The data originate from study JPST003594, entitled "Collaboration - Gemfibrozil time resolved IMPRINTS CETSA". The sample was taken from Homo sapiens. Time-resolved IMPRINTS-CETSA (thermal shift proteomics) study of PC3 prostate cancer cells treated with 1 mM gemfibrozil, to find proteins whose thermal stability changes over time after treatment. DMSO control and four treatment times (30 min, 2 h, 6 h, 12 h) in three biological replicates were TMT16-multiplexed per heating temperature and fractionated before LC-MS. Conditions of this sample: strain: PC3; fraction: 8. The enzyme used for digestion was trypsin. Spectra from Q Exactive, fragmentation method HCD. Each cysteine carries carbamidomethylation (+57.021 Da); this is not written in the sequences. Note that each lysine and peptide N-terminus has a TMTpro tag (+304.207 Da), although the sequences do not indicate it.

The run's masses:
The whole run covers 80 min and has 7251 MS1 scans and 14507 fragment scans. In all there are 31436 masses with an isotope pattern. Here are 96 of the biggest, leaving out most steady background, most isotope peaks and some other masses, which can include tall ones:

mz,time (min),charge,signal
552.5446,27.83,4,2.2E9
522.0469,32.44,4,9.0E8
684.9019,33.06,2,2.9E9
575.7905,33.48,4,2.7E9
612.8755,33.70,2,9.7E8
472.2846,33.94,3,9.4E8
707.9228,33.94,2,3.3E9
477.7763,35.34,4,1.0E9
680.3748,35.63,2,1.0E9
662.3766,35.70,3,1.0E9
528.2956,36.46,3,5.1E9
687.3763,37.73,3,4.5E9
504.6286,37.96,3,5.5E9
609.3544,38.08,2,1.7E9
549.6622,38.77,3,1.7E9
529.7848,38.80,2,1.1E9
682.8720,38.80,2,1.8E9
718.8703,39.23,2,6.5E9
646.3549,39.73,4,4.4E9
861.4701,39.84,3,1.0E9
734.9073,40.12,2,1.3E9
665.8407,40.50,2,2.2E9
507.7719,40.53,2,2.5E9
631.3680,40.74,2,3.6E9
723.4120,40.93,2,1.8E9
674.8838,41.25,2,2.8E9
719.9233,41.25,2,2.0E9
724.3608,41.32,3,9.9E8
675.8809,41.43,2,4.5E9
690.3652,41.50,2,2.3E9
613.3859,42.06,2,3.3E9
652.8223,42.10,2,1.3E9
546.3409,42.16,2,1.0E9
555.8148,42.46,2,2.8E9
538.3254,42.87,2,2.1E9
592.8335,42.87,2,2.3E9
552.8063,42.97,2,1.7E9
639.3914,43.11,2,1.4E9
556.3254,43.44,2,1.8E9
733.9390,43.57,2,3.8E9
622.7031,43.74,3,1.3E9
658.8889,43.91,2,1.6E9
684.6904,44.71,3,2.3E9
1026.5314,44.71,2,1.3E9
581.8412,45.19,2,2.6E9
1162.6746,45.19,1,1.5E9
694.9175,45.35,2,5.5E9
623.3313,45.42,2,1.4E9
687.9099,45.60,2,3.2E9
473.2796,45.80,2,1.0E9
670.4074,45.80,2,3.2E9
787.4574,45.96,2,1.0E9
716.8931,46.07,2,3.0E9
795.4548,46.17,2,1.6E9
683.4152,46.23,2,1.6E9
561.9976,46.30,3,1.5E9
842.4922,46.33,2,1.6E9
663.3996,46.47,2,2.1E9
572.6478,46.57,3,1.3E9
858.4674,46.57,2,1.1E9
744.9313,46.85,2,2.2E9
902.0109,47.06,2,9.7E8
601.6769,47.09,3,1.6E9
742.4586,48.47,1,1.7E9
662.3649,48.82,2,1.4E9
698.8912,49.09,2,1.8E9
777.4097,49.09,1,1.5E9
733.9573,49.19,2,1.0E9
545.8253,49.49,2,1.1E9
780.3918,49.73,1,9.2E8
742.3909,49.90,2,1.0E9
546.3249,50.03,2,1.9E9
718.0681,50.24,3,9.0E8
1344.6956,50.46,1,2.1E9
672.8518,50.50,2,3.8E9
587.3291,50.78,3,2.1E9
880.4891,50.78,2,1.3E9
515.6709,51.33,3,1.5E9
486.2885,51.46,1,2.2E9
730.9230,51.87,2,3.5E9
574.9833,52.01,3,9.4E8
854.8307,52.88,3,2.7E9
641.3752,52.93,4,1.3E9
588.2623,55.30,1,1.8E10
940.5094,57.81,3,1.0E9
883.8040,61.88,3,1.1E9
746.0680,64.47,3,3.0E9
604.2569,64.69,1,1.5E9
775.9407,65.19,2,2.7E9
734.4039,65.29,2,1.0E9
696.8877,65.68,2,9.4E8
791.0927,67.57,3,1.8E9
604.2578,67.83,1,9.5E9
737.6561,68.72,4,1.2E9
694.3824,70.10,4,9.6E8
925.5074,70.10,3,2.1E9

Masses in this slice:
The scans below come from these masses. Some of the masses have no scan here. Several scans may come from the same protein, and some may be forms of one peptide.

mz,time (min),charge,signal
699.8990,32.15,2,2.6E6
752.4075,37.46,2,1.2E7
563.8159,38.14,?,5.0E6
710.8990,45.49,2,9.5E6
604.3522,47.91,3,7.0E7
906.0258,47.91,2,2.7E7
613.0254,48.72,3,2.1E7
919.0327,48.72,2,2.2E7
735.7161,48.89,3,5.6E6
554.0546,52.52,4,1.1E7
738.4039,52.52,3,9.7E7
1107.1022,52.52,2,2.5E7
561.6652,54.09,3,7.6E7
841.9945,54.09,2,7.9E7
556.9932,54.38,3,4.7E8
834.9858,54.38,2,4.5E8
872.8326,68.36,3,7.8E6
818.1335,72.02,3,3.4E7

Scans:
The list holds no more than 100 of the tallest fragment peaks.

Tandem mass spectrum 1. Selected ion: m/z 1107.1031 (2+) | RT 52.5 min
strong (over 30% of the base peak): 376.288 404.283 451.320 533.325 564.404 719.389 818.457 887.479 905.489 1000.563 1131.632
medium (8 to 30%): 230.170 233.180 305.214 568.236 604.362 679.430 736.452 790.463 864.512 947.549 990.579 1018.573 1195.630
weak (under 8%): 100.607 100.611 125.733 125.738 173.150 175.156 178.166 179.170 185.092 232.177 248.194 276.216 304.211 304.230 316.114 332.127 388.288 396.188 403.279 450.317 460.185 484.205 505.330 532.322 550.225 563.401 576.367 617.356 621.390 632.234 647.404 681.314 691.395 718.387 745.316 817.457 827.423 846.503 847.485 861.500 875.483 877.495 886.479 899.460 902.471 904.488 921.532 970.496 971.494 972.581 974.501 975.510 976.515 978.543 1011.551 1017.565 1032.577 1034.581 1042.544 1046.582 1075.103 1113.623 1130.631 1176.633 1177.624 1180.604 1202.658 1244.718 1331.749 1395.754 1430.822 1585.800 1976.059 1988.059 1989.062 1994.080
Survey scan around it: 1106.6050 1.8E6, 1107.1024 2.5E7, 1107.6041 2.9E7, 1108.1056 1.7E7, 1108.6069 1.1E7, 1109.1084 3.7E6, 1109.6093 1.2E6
Assignments: 185.092 (int(PS)), 305.214 (tag ion), 316.114 (int(EAD)), 332.127 (int(PSM[Oxidation])), 376.288 (a1), 404.283 (b1), 451.320 (y1), 460.185 (int(PSM[Oxidation]Q)), 505.330 (a2), 533.325 (b2), 564.404 (y2), 576.367 (a3), 604.362 (b3), 632.234 (int(PSM[Oxidation]QGD)), 679.430 (y3), 691.395 (a4), 719.389 (b4), 736.452 (y4), 790.463 (a5), 818.457 (b5), 846.503 (y5-H2O), 847.485 (y5-NH3), 864.512 (y5), 877.495 (a6), 887.479 (b6-H2O), 905.489 (b6), 947.549 (y6-CH4SO), 990.579 (a7), 1000.563 (b7-H2O), 1011.551 (y6), 1018.573 (b7), 1034.581 (y7-CH4SO), 1075.103 (parent-CH4SO 2+), 1131.632 (y8-CH4SO), 1177.624 (y8-H2O), 1195.630 (y8), 1202.658 (b9), 1244.718 (y9-CH4SO), 1331.749 (y10-CH4SO), 1395.754 (y10), 1430.822 (y11-CH4SO), 1585.800 (b13-CH4SO)
Matches: {"VEADVSLPSM[Oxidation]QGDLK": "almost certain"}

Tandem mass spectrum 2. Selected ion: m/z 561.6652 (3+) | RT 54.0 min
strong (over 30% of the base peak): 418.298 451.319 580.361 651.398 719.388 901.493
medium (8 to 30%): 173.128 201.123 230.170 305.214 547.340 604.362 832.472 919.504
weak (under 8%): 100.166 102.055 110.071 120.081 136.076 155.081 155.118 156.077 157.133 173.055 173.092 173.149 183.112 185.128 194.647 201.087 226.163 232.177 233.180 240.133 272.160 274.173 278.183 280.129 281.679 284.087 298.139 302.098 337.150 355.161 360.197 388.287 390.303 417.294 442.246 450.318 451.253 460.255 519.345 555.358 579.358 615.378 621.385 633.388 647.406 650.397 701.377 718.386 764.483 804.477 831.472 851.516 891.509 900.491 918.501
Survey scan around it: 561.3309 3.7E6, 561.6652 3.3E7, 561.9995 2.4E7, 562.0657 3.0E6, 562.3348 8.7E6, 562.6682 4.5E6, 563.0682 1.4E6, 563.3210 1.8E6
Assignments: 102.055 (E immonium), 157.133 (int(LA-CO)), 173.055 (int(GD)), 173.092 (int(AE-CO)), 173.128 (int(LS-CO)), 183.112 (int(LS-H2O)), 185.128 (int(LA)), 201.087 (int(AE)), 201.123 (int(LS)), 226.163 (y1 2+), 272.160 (int(SLA)), 281.679 (y2-H2O 2+), 284.087 (int(EGD-H2O)), 302.098 (int(EGD)), 305.214 (tag ion), 390.303 (a1), 418.298 (b1), 451.319 (y1), 519.345 (a2), 547.340 (b2), 580.361 (y2), 604.362 (b3), 633.388 (y3-H2O), 651.398 (y3), 701.377 (b4-H2O), 719.388 (b4), 764.483 (y4), 804.477 (a5), 832.472 (b5), 851.516 (y5), 891.509 (a6), 901.493 (b6-H2O), 919.504 (b6)
Matches: {"LEGDLSLAEK": "almost certain"}

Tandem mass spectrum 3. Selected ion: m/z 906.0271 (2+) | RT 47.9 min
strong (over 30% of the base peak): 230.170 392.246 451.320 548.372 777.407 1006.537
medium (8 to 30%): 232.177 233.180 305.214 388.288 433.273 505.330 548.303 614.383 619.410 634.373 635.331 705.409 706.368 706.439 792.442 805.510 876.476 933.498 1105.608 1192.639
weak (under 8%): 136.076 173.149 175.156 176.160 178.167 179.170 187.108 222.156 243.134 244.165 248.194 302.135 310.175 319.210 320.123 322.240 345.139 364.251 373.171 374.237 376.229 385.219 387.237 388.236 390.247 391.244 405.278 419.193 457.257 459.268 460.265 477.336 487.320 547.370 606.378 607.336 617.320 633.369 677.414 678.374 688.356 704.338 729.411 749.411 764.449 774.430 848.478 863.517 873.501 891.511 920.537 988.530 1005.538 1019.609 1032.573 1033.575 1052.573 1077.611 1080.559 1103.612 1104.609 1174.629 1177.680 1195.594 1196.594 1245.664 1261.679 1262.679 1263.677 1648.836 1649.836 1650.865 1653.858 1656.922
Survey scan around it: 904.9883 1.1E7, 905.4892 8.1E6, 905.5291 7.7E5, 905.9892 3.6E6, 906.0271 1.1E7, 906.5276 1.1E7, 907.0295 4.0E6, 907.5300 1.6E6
Assignments: 187.108 (int(SV)), 243.134 (int(IE)), 302.135 (int(SVD)), 305.214 (tag ion), 364.251 (a1), 373.171 (int(ASVD)), 392.246 (b1), 451.320 (y1), 477.336 (a2), 487.320 (b2-H2O), 505.330 (b2), 548.372 (y2), 606.378 (a3), 619.410 (y3), 634.373 (b3), 677.414 (a4), 705.409 (b4), 706.439 (y4), 764.449 (a5), 774.430 (b5-H2O), 792.442 (b5), 805.510 (y5), 863.517 (a6), 873.501 (b6-H2O), 891.511 (b6), 920.537 (y6), 988.530 (b7-H2O), 1006.537 (b7), 1019.609 (y7), 1077.611 (a8), 1105.608 (b8), 1174.629 (b9-H2O), 1177.680 (y9), 1192.639 (b9), 1245.664 (b10-H2O), 1263.677 (b10)
Matches: {"SIEASVDVSAPK": "almost certain"}
Looks chimeric with: QDSAAVGFDYK [z=2] - 548.303 (b2), 614.383 (y2), 635.331 (b3), 706.368 (b4), 729.411 (y3), 777.407 (b5), 876.476 (b6), 933.498 (b7), 1032.573 (y6), 1080.559 (b8), 1103.612 (y7), 1195.594 (b9), 1261.679 (y9)

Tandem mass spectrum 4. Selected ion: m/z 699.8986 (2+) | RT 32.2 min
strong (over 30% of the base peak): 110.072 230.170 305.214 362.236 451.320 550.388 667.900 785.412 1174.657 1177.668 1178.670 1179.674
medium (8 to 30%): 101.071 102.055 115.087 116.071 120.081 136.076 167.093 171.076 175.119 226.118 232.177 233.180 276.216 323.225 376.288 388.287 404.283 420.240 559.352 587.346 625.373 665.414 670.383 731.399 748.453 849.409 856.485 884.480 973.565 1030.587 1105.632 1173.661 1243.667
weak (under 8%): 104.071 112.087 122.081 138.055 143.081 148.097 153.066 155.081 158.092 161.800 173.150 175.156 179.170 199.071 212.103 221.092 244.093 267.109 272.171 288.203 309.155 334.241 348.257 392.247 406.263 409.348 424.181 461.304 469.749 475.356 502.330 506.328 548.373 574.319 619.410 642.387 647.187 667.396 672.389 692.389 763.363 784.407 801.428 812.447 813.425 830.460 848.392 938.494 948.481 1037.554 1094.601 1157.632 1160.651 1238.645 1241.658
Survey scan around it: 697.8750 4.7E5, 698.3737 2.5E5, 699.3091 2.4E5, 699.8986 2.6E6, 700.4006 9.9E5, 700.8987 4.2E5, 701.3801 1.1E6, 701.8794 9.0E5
Assignments: 101.071 (Q immonium), 305.214 (tag ion), 334.241 (a1), 362.236 (b1), 451.320 (y1), 550.388 (y2), 559.352 (a3), 587.346 (b3), 665.414 (y3), 667.900 (parent-CH4SO 2+), 670.383 (b4-CH4SO), 748.453 (y4-CH4SO), 785.412 (b5-CH4SO), 812.447 (y4), 849.409 (b5), 884.480 (b6-CH4SO), 948.481 (b6), 973.565 (y6-CH4SO), 1037.554 (y6)
Matches: {"GPQM[Oxidation]DVK": "almost certain"}

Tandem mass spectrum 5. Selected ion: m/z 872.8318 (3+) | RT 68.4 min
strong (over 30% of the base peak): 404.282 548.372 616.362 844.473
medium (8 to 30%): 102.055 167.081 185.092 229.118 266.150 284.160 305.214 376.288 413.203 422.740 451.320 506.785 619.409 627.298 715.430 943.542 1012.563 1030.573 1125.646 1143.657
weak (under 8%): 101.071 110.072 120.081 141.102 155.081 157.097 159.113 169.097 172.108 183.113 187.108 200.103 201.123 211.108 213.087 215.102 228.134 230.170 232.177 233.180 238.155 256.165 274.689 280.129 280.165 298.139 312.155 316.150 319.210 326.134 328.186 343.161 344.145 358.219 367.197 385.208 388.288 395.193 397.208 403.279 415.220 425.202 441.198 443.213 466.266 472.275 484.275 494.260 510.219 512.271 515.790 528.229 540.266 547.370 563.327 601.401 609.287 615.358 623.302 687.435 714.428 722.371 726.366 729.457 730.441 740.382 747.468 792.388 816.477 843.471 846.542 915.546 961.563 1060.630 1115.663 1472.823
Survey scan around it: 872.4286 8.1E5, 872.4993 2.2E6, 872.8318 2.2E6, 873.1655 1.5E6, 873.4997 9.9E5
Assignments: 101.071 (Q immonium), 102.055 (E immonium), 141.102 (int(AP-CO)), 157.097 (int(PS-CO)), 159.113 (int(VS-CO)), 167.081 (int(PS-H2O)), 169.097 (int(AP)), 172.108 (int(QA-CO)), 183.113 (int(SL-H2O)), 185.092 (int(PS)), 187.108 (int(VS)), 200.103 (int(QA)), 201.123 (int(SL)), 211.108 (int(VE-H2O)), 213.087 (int(PD)), 215.102 (int(DV)), 228.134 (int(VQ)), 229.118 (int(VE)), 266.150 (int(PSV-H2O)), 274.689 (y2 2+), 284.160 (int(PSV)), 298.139 (int(EVS-H2O)), 305.214 (tag ion), 312.155 (int(PDV)), 316.150 (int(EVS)), 326.134 (int(DVE-H2O)), 328.186 (int(VEV)), 343.161 (int(DVQ)), 344.145 (int(DVE)), 376.288 (a1), 385.208 (int(SLPS)), 404.282 (b1), 413.203 (int(PSVE)), 415.220 (int(VEVS)), 441.198 (int(PDVE)), 443.213 (int(DVEV)), 451.320 (y1), 512.271 (int(PSVEV)), 540.266 (int(PDVEV)), 548.372 (y2), 601.401 (y3-H2O), 616.362 (b3), 619.409 (y3), 627.298 (int(PDVEVS)), 687.435 (a4), 715.430 (b4), 729.457 (y4-H2O), 730.441 (y4-NH3), 747.468 (y4), 816.477 (a5), 844.473 (b5), 846.542 (y5), 915.546 (a6), 943.542 (b6), 961.563 (y6), 1012.563 (b7-H2O), 1030.573 (b7), 1060.630 (y7), 1115.663 (a8), 1125.646 (b8-H2O), 1143.657 (b8), 1472.823 (y11)
Matches: {"VPDVEVSLPSVEVDVQAPK picked at isotope +1": "almost certain"}

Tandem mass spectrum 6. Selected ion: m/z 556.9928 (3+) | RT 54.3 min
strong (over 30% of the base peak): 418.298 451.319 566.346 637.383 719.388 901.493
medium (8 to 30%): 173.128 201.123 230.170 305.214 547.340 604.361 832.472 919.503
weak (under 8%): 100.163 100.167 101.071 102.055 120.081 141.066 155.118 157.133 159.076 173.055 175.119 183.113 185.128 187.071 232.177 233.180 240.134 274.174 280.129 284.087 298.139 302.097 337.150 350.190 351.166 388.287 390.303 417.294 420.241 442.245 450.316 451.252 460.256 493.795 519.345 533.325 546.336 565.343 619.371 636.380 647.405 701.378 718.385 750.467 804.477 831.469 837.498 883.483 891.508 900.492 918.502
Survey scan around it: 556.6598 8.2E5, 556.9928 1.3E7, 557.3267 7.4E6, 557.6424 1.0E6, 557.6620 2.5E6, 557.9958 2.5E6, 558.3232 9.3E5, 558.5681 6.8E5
Assignments: 102.055 (E immonium), 157.133 (int(LA-CO)), 159.076 (int(EG-CO)), 173.055 (int(GD)), 173.128 (int(LS-CO)), 183.113 (int(LS-H2O)), 185.128 (int(LA)), 187.071 (int(EG)), 201.123 (int(LS)), 284.087 (int(EGD-H2O)), 302.097 (int(EGD)), 305.214 (tag ion), 390.303 (a1), 418.298 (b1), 451.319 (y1), 519.345 (a2), 547.340 (b2), 566.346 (y2), 604.361 (b3), 619.371 (y3-H2O), 637.383 (y3), 701.378 (b4-H2O), 719.388 (b4), 750.467 (y4), 804.477 (a5), 832.472 (b5), 837.498 (y5), 891.508 (a6), 901.493 (b6-H2O), 919.503 (b6)
Matches: {"LEGDLSLADK": "almost certain"}

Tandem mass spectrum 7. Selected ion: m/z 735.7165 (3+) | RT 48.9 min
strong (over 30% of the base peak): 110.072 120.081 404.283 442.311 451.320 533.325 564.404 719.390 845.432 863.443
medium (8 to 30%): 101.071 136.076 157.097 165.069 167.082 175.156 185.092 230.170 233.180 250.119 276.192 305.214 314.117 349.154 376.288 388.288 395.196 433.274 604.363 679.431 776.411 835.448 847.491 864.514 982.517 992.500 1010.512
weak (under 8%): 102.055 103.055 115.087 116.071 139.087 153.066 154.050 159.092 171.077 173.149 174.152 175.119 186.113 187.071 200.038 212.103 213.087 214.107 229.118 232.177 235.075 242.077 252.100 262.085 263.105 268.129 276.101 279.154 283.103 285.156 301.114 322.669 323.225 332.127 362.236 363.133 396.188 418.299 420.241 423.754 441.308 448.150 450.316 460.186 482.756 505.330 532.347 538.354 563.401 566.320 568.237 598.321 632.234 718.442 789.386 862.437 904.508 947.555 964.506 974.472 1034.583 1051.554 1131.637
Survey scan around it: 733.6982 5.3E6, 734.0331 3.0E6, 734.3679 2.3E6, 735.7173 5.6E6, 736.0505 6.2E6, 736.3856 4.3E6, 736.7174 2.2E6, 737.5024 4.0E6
Assignments: 101.071 (Q immonium), 102.055 (E immonium), 120.081 (F immonium), 157.097 (int(PS-CO)), 167.082 (int(PS-H2O)), 185.092 (int(PS)), 187.071 (int(AD)), 229.118 (int(DL)), 235.075 (int(SM[Oxidation])), 276.101 (int(M[Oxidation]Q)), 301.114 (int(QGD)), 305.214 (tag ion), 314.117 (int(PSM[Oxidation]-H2O)), 332.127 (int(PSM[Oxidation])), 363.133 (int(SM[Oxidation]Q)), 376.288 (a1), 404.283 (b1), 423.754 (y5-H2O 2+), 448.150 (int(M[Oxidation]QGD)), 451.320 (y1), 460.186 (int(PSM[Oxidation]Q)), 505.330 (a2), 533.325 (b2), 564.404 (y2), 566.320 (y8-CH4SO 2+), 598.321 (y8 2+), 604.363 (b3), 632.234 (int(PSM[Oxidation]QGD)), 679.431 (y3), 718.442 (y4-H2O), 719.390 (b4), 776.411 (b5), 835.448 (a6), 845.432 (b6-H2O), 847.491 (y5-NH3), 863.443 (b6), 864.514 (y5), 947.555 (y6-CH4SO), 982.517 (a7), 992.500 (b7-H2O), 1010.512 (b7), 1034.583 (y7-CH4SO), 1131.637 (y8-CH4SO)
Matches: {"VEADGSFPSM[Oxidation]QGDLK": "almost certain"}

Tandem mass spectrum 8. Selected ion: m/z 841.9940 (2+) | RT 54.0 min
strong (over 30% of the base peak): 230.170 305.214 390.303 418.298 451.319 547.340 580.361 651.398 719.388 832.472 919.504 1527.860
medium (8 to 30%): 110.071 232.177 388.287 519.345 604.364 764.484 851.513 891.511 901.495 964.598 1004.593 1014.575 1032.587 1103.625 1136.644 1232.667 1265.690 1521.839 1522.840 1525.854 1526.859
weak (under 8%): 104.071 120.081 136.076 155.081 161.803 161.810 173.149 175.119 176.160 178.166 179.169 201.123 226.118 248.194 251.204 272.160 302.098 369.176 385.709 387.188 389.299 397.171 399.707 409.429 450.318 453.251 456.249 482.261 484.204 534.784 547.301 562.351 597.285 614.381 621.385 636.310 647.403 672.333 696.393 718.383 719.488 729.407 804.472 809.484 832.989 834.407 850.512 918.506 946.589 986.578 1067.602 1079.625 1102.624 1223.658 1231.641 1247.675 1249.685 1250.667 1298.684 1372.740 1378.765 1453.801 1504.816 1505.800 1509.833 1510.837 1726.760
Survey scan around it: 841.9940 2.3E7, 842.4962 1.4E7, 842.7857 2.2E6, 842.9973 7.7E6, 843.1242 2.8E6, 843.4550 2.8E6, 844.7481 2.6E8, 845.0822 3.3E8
The same neutral mass as scan 2, in a different charge state and at about the same time. Recurring here: that scan's b4, b5, b6, y1, y2, y3, y4 and y5.
Assignments: 201.123 (int(LS)), 272.160 (int(SLA)), 302.098 (int(EGD)), 305.214 (tag ion), 390.303 (a1), 418.298 (b1), 451.319 (y1), 519.345 (a2), 547.340 (b2), 562.351 (y2-H2O), 580.361 (y2), 604.364 (b3), 651.398 (y3), 719.388 (b4), 764.484 (y4), 804.472 (a5), 832.472 (b5), 832.989 (parent-H2O 2+), 851.513 (y5), 891.511 (a6), 901.495 (b6-H2O), 919.504 (b6), 946.589 (y6-H2O), 964.598 (y6), 1004.593 (a7), 1014.575 (b7-H2O), 1032.587 (b7), 1079.625 (y7), 1103.625 (b8), 1136.644 (y8), 1232.667 (b9), 1247.675 (y9-H2O), 1265.690 (y9)
Matches: {"LEGDLSLAEK": "almost certain"}

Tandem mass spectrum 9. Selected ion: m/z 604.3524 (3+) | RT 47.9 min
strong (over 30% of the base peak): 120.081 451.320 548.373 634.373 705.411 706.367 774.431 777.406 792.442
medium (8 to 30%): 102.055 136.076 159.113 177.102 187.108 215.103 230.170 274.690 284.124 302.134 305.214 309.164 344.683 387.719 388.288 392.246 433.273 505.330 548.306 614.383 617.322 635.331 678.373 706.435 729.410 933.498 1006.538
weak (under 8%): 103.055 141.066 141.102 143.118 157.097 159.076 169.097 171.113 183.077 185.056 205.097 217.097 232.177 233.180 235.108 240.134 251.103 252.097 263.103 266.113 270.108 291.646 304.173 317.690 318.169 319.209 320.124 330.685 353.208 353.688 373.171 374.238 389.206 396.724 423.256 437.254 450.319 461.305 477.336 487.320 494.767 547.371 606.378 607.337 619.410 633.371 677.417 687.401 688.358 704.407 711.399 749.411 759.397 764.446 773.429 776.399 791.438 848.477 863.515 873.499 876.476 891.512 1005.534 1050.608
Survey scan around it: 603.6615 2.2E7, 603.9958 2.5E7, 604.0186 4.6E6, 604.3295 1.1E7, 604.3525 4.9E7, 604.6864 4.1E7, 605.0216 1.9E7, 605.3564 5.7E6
The same neutral mass as scan 3, at another charge and at about the same time. The peaks in common include that scan's b4, b5, b6, b7, y1, y2, y3 and y4.
Assignments: 102.055 (E immonium), 141.066 (int(AS-H2O)), 141.102 (int(AP-CO)), 159.076 (int(AS)), 159.113 (int(SV-CO)), 169.097 (int(AP)), 187.108 (int(SV)), 215.103 (int(VD)), 274.690 (y2 2+), 284.124 (int(SVD-H2O)), 302.134 (int(SVD)), 305.214 (tag ion), 373.171 (int(ASVD)), 392.246 (b1), 451.320 (y1), 477.336 (a2), 487.320 (b2-H2O), 505.330 (b2), 548.373 (y2), 606.378 (a3), 619.410 (y3), 634.373 (b3), 677.417 (a4), 687.401 (b4-H2O), 705.411 (b4), 706.435 (y4), 764.446 (a5), 774.431 (b5-H2O), 792.442 (b5), 863.515 (a6), 873.499 (b6-H2O), 891.512 (b6), 1006.538 (b7)
Matches: {"SIEASVDVSAPK": "almost certain"}
Looks chimeric with: QDSAAVGFDYK [z=3] - 614.383 (y2), 635.331 (b3), 706.367 (b4), 729.410 (y3), 777.406 (b5), 876.476 (b6), 933.498 (b7)

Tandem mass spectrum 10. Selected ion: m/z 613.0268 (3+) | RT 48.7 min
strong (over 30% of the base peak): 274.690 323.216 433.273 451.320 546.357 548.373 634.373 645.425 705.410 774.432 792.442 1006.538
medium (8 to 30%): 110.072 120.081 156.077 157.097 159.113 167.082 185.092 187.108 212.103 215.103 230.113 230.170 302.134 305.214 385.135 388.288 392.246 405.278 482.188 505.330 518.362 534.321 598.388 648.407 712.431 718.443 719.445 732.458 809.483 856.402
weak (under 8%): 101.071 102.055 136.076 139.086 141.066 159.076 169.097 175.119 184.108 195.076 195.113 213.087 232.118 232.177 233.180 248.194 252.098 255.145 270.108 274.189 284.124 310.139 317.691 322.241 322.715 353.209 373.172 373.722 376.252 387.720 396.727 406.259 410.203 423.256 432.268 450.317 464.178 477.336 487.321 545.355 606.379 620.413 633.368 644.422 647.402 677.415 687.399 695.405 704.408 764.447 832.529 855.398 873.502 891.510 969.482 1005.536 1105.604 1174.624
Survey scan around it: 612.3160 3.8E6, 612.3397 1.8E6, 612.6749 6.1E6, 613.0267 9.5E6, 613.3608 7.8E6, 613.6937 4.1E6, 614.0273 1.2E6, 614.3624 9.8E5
Assignments: 102.055 (E immonium), 141.066 (int(AS-H2O)), 157.097 (int(SP-CO)), 159.076 (int(AS)), 159.113 (int(SV-CO)), 167.082 (int(SP-H2O)), 169.097 (int(SV-H2O)), 185.092 (int(SP)), 187.108 (int(SV)), 195.113 (int(PP)), 215.103 (int(VD)), 274.690 (y2 2+), 284.124 (int(SVD-H2O)), 302.134 (int(SVD)), 305.214 (tag ion), 323.216 (y3 2+), 373.172 (int(ASVD)), 392.246 (b1), 451.320 (y1), 477.336 (a2), 487.321 (b2-H2O), 505.330 (b2), 548.373 (y2), 606.379 (a3), 634.373 (b3), 645.425 (y3), 677.415 (a4), 687.399 (b4-H2O), 705.410 (b4), 732.458 (y4), 764.447 (a5), 774.432 (b5-H2O), 792.442 (b5), 873.502 (b6-H2O), 891.510 (b6), 1006.538 (b7), 1105.604 (b8), 1174.624 (b9-H2O)
Matches: {"SIEASVDVSPPK": "highly likely"}

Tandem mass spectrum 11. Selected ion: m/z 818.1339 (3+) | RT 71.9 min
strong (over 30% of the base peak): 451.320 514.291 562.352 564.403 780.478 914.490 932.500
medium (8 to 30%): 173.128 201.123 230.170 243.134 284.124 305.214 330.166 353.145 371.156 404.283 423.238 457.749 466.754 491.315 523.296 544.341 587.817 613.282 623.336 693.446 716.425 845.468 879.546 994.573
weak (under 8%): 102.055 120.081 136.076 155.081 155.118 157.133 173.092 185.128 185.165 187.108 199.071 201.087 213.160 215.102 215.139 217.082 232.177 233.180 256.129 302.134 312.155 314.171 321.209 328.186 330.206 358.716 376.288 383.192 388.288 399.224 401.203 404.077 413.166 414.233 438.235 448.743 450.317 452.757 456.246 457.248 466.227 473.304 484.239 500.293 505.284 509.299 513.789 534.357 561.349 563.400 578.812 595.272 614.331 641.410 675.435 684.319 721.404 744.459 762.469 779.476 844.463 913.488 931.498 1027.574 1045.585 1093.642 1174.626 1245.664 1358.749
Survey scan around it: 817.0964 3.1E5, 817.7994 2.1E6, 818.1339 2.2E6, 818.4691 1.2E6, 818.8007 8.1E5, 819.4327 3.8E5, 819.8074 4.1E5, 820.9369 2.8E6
Assignments: 102.055 (E immonium), 155.081 (int(PG)), 157.133 (int(AL-CO)), 173.092 (int(EA-CO)), 173.128 (int(SI-CO)), 185.128 (int(AL)), 185.165 (int(LV-CO)), 187.108 (int(VS)), 199.071 (int(ES-H2O)), 201.087 (int(EA)), 201.123 (int(SI)), 213.160 (int(LV)), 215.102 (int(VD)), 215.139 (int(IE-CO)), 217.082 (int(ES)), 243.134 (int(IE)), 256.129 (int(SAP)), 284.124 (int(PGE)), 302.134 (int(DVS)), 305.214 (tag ion), 312.155 (int(ESI-H2O)), 314.171 (int(IEA)), 328.186 (int(LVD)), 330.166 (int(ESI)), 371.156 (int(PGES)), 376.288 (a1), 399.224 (int(ALVD)), 401.203 (int(SIEA)), 404.283 (b1), 451.320 (y1), 473.304 (b2-H2O), 484.239 (int(PGESI)), 491.315 (b2), 534.357 (a3), 544.341 (b3-H2O), 562.352 (b3), 564.403 (y2), 613.282 (int(PGESIE)), 675.435 (y3-H2O), 693.446 (y3), 716.425 (b5), 762.469 (y4-H2O), 780.478 (y4), 845.468 (b6), 879.546 (y5), 914.490 (b7-H2O), 932.500 (b7), 994.573 (y6), 1027.574 (b8-H2O), 1045.585 (b8), 1093.642 (y7), 1174.626 (b9), 1245.664 (b10), 1358.749 (b11)
Matches: {"VSAPGESIEALVDVSELK picked at isotope +1": "almost certain"}

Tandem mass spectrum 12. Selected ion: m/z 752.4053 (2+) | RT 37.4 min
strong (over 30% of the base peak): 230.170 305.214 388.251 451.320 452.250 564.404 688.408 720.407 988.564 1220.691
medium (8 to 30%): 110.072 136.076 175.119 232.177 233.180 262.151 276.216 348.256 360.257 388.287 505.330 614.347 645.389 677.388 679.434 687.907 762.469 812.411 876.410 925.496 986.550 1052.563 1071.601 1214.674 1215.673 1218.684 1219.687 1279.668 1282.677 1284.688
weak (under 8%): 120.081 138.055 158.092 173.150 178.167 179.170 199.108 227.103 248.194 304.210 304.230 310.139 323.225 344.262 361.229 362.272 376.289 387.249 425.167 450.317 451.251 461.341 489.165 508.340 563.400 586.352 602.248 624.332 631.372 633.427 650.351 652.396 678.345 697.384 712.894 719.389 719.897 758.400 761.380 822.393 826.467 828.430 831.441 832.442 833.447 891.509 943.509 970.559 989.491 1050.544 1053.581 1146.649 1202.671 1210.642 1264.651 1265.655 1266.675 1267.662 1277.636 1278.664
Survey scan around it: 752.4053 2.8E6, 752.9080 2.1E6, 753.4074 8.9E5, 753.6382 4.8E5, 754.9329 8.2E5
Assignments: 305.214 (tag ion), 451.320 (y1), 452.250 (b1), 564.404 (y2), 614.347 (b3-CH4SO), 650.351 (a3), 678.345 (b3), 679.434 (y3), 720.407 (parent-CH4SO 2+), 761.380 (b4-CH4SO), 762.469 (y4-CH4SO), 826.467 (y4), 876.410 (b5-CH4SO), 891.509 (y5-CH4SO), 988.564 (y6-CH4SO), 989.491 (b6-CH4SO), 1052.563 (y6)
Matches: {"M[Oxidation]PEM[Oxidation]DLK": "almost certain"}

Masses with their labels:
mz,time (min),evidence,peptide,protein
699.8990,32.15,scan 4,GPQM[Oxidation]DVK,AHNAK2
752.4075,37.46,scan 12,M[Oxidation]PEM[Oxidation]DLK,AHNAK2
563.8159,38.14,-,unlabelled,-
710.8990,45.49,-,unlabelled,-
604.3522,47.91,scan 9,SIEASVDVSAPK,AHNAK2
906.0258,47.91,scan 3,SIEASVDVSAPK,AHNAK2
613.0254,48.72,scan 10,SIEASVDVSPPK,AHNAK2
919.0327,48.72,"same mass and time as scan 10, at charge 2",SIEASVDVSPPK,AHNAK2
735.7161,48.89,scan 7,VEADGSFPSM[Oxidation]QGDLK,AHNAK2
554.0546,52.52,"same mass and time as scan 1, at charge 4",VEADVSLPSM[Oxidation]QGDLK,AHNAK2
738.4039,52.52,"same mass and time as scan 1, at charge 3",VEADVSLPSM[Oxidation]QGDLK,AHNAK2
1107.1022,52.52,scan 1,VEADVSLPSM[Oxidation]QGDLK,AHNAK2
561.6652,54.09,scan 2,LEGDLSLAEK,AHNAK2
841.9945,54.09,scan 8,LEGDLSLAEK,AHNAK2
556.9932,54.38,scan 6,LEGDLSLADK,AHNAK2
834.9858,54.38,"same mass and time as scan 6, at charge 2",LEGDLSLADK,AHNAK2
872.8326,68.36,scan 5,VPDVEVSLPSVEVDVQAPK picked at isotope +1,AHNAK2
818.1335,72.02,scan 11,VSAPGESIEALVDVSELK picked at isotope +1,AHNAK2

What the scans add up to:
- Scans 1, 2, 3, 4, 5, 6, 7, 8, 9, 10, 11 and 12: 10 peptides of Protein AHNAK2 (AHNAK2, Q8IVF2). These scans cover residues 815-824, 1181-1207, 1758-1764, 2171-2182, 2576-2582, 2660-2677, 2843-2857, 3455-3464 and 3594-3612 of its 5795 residues.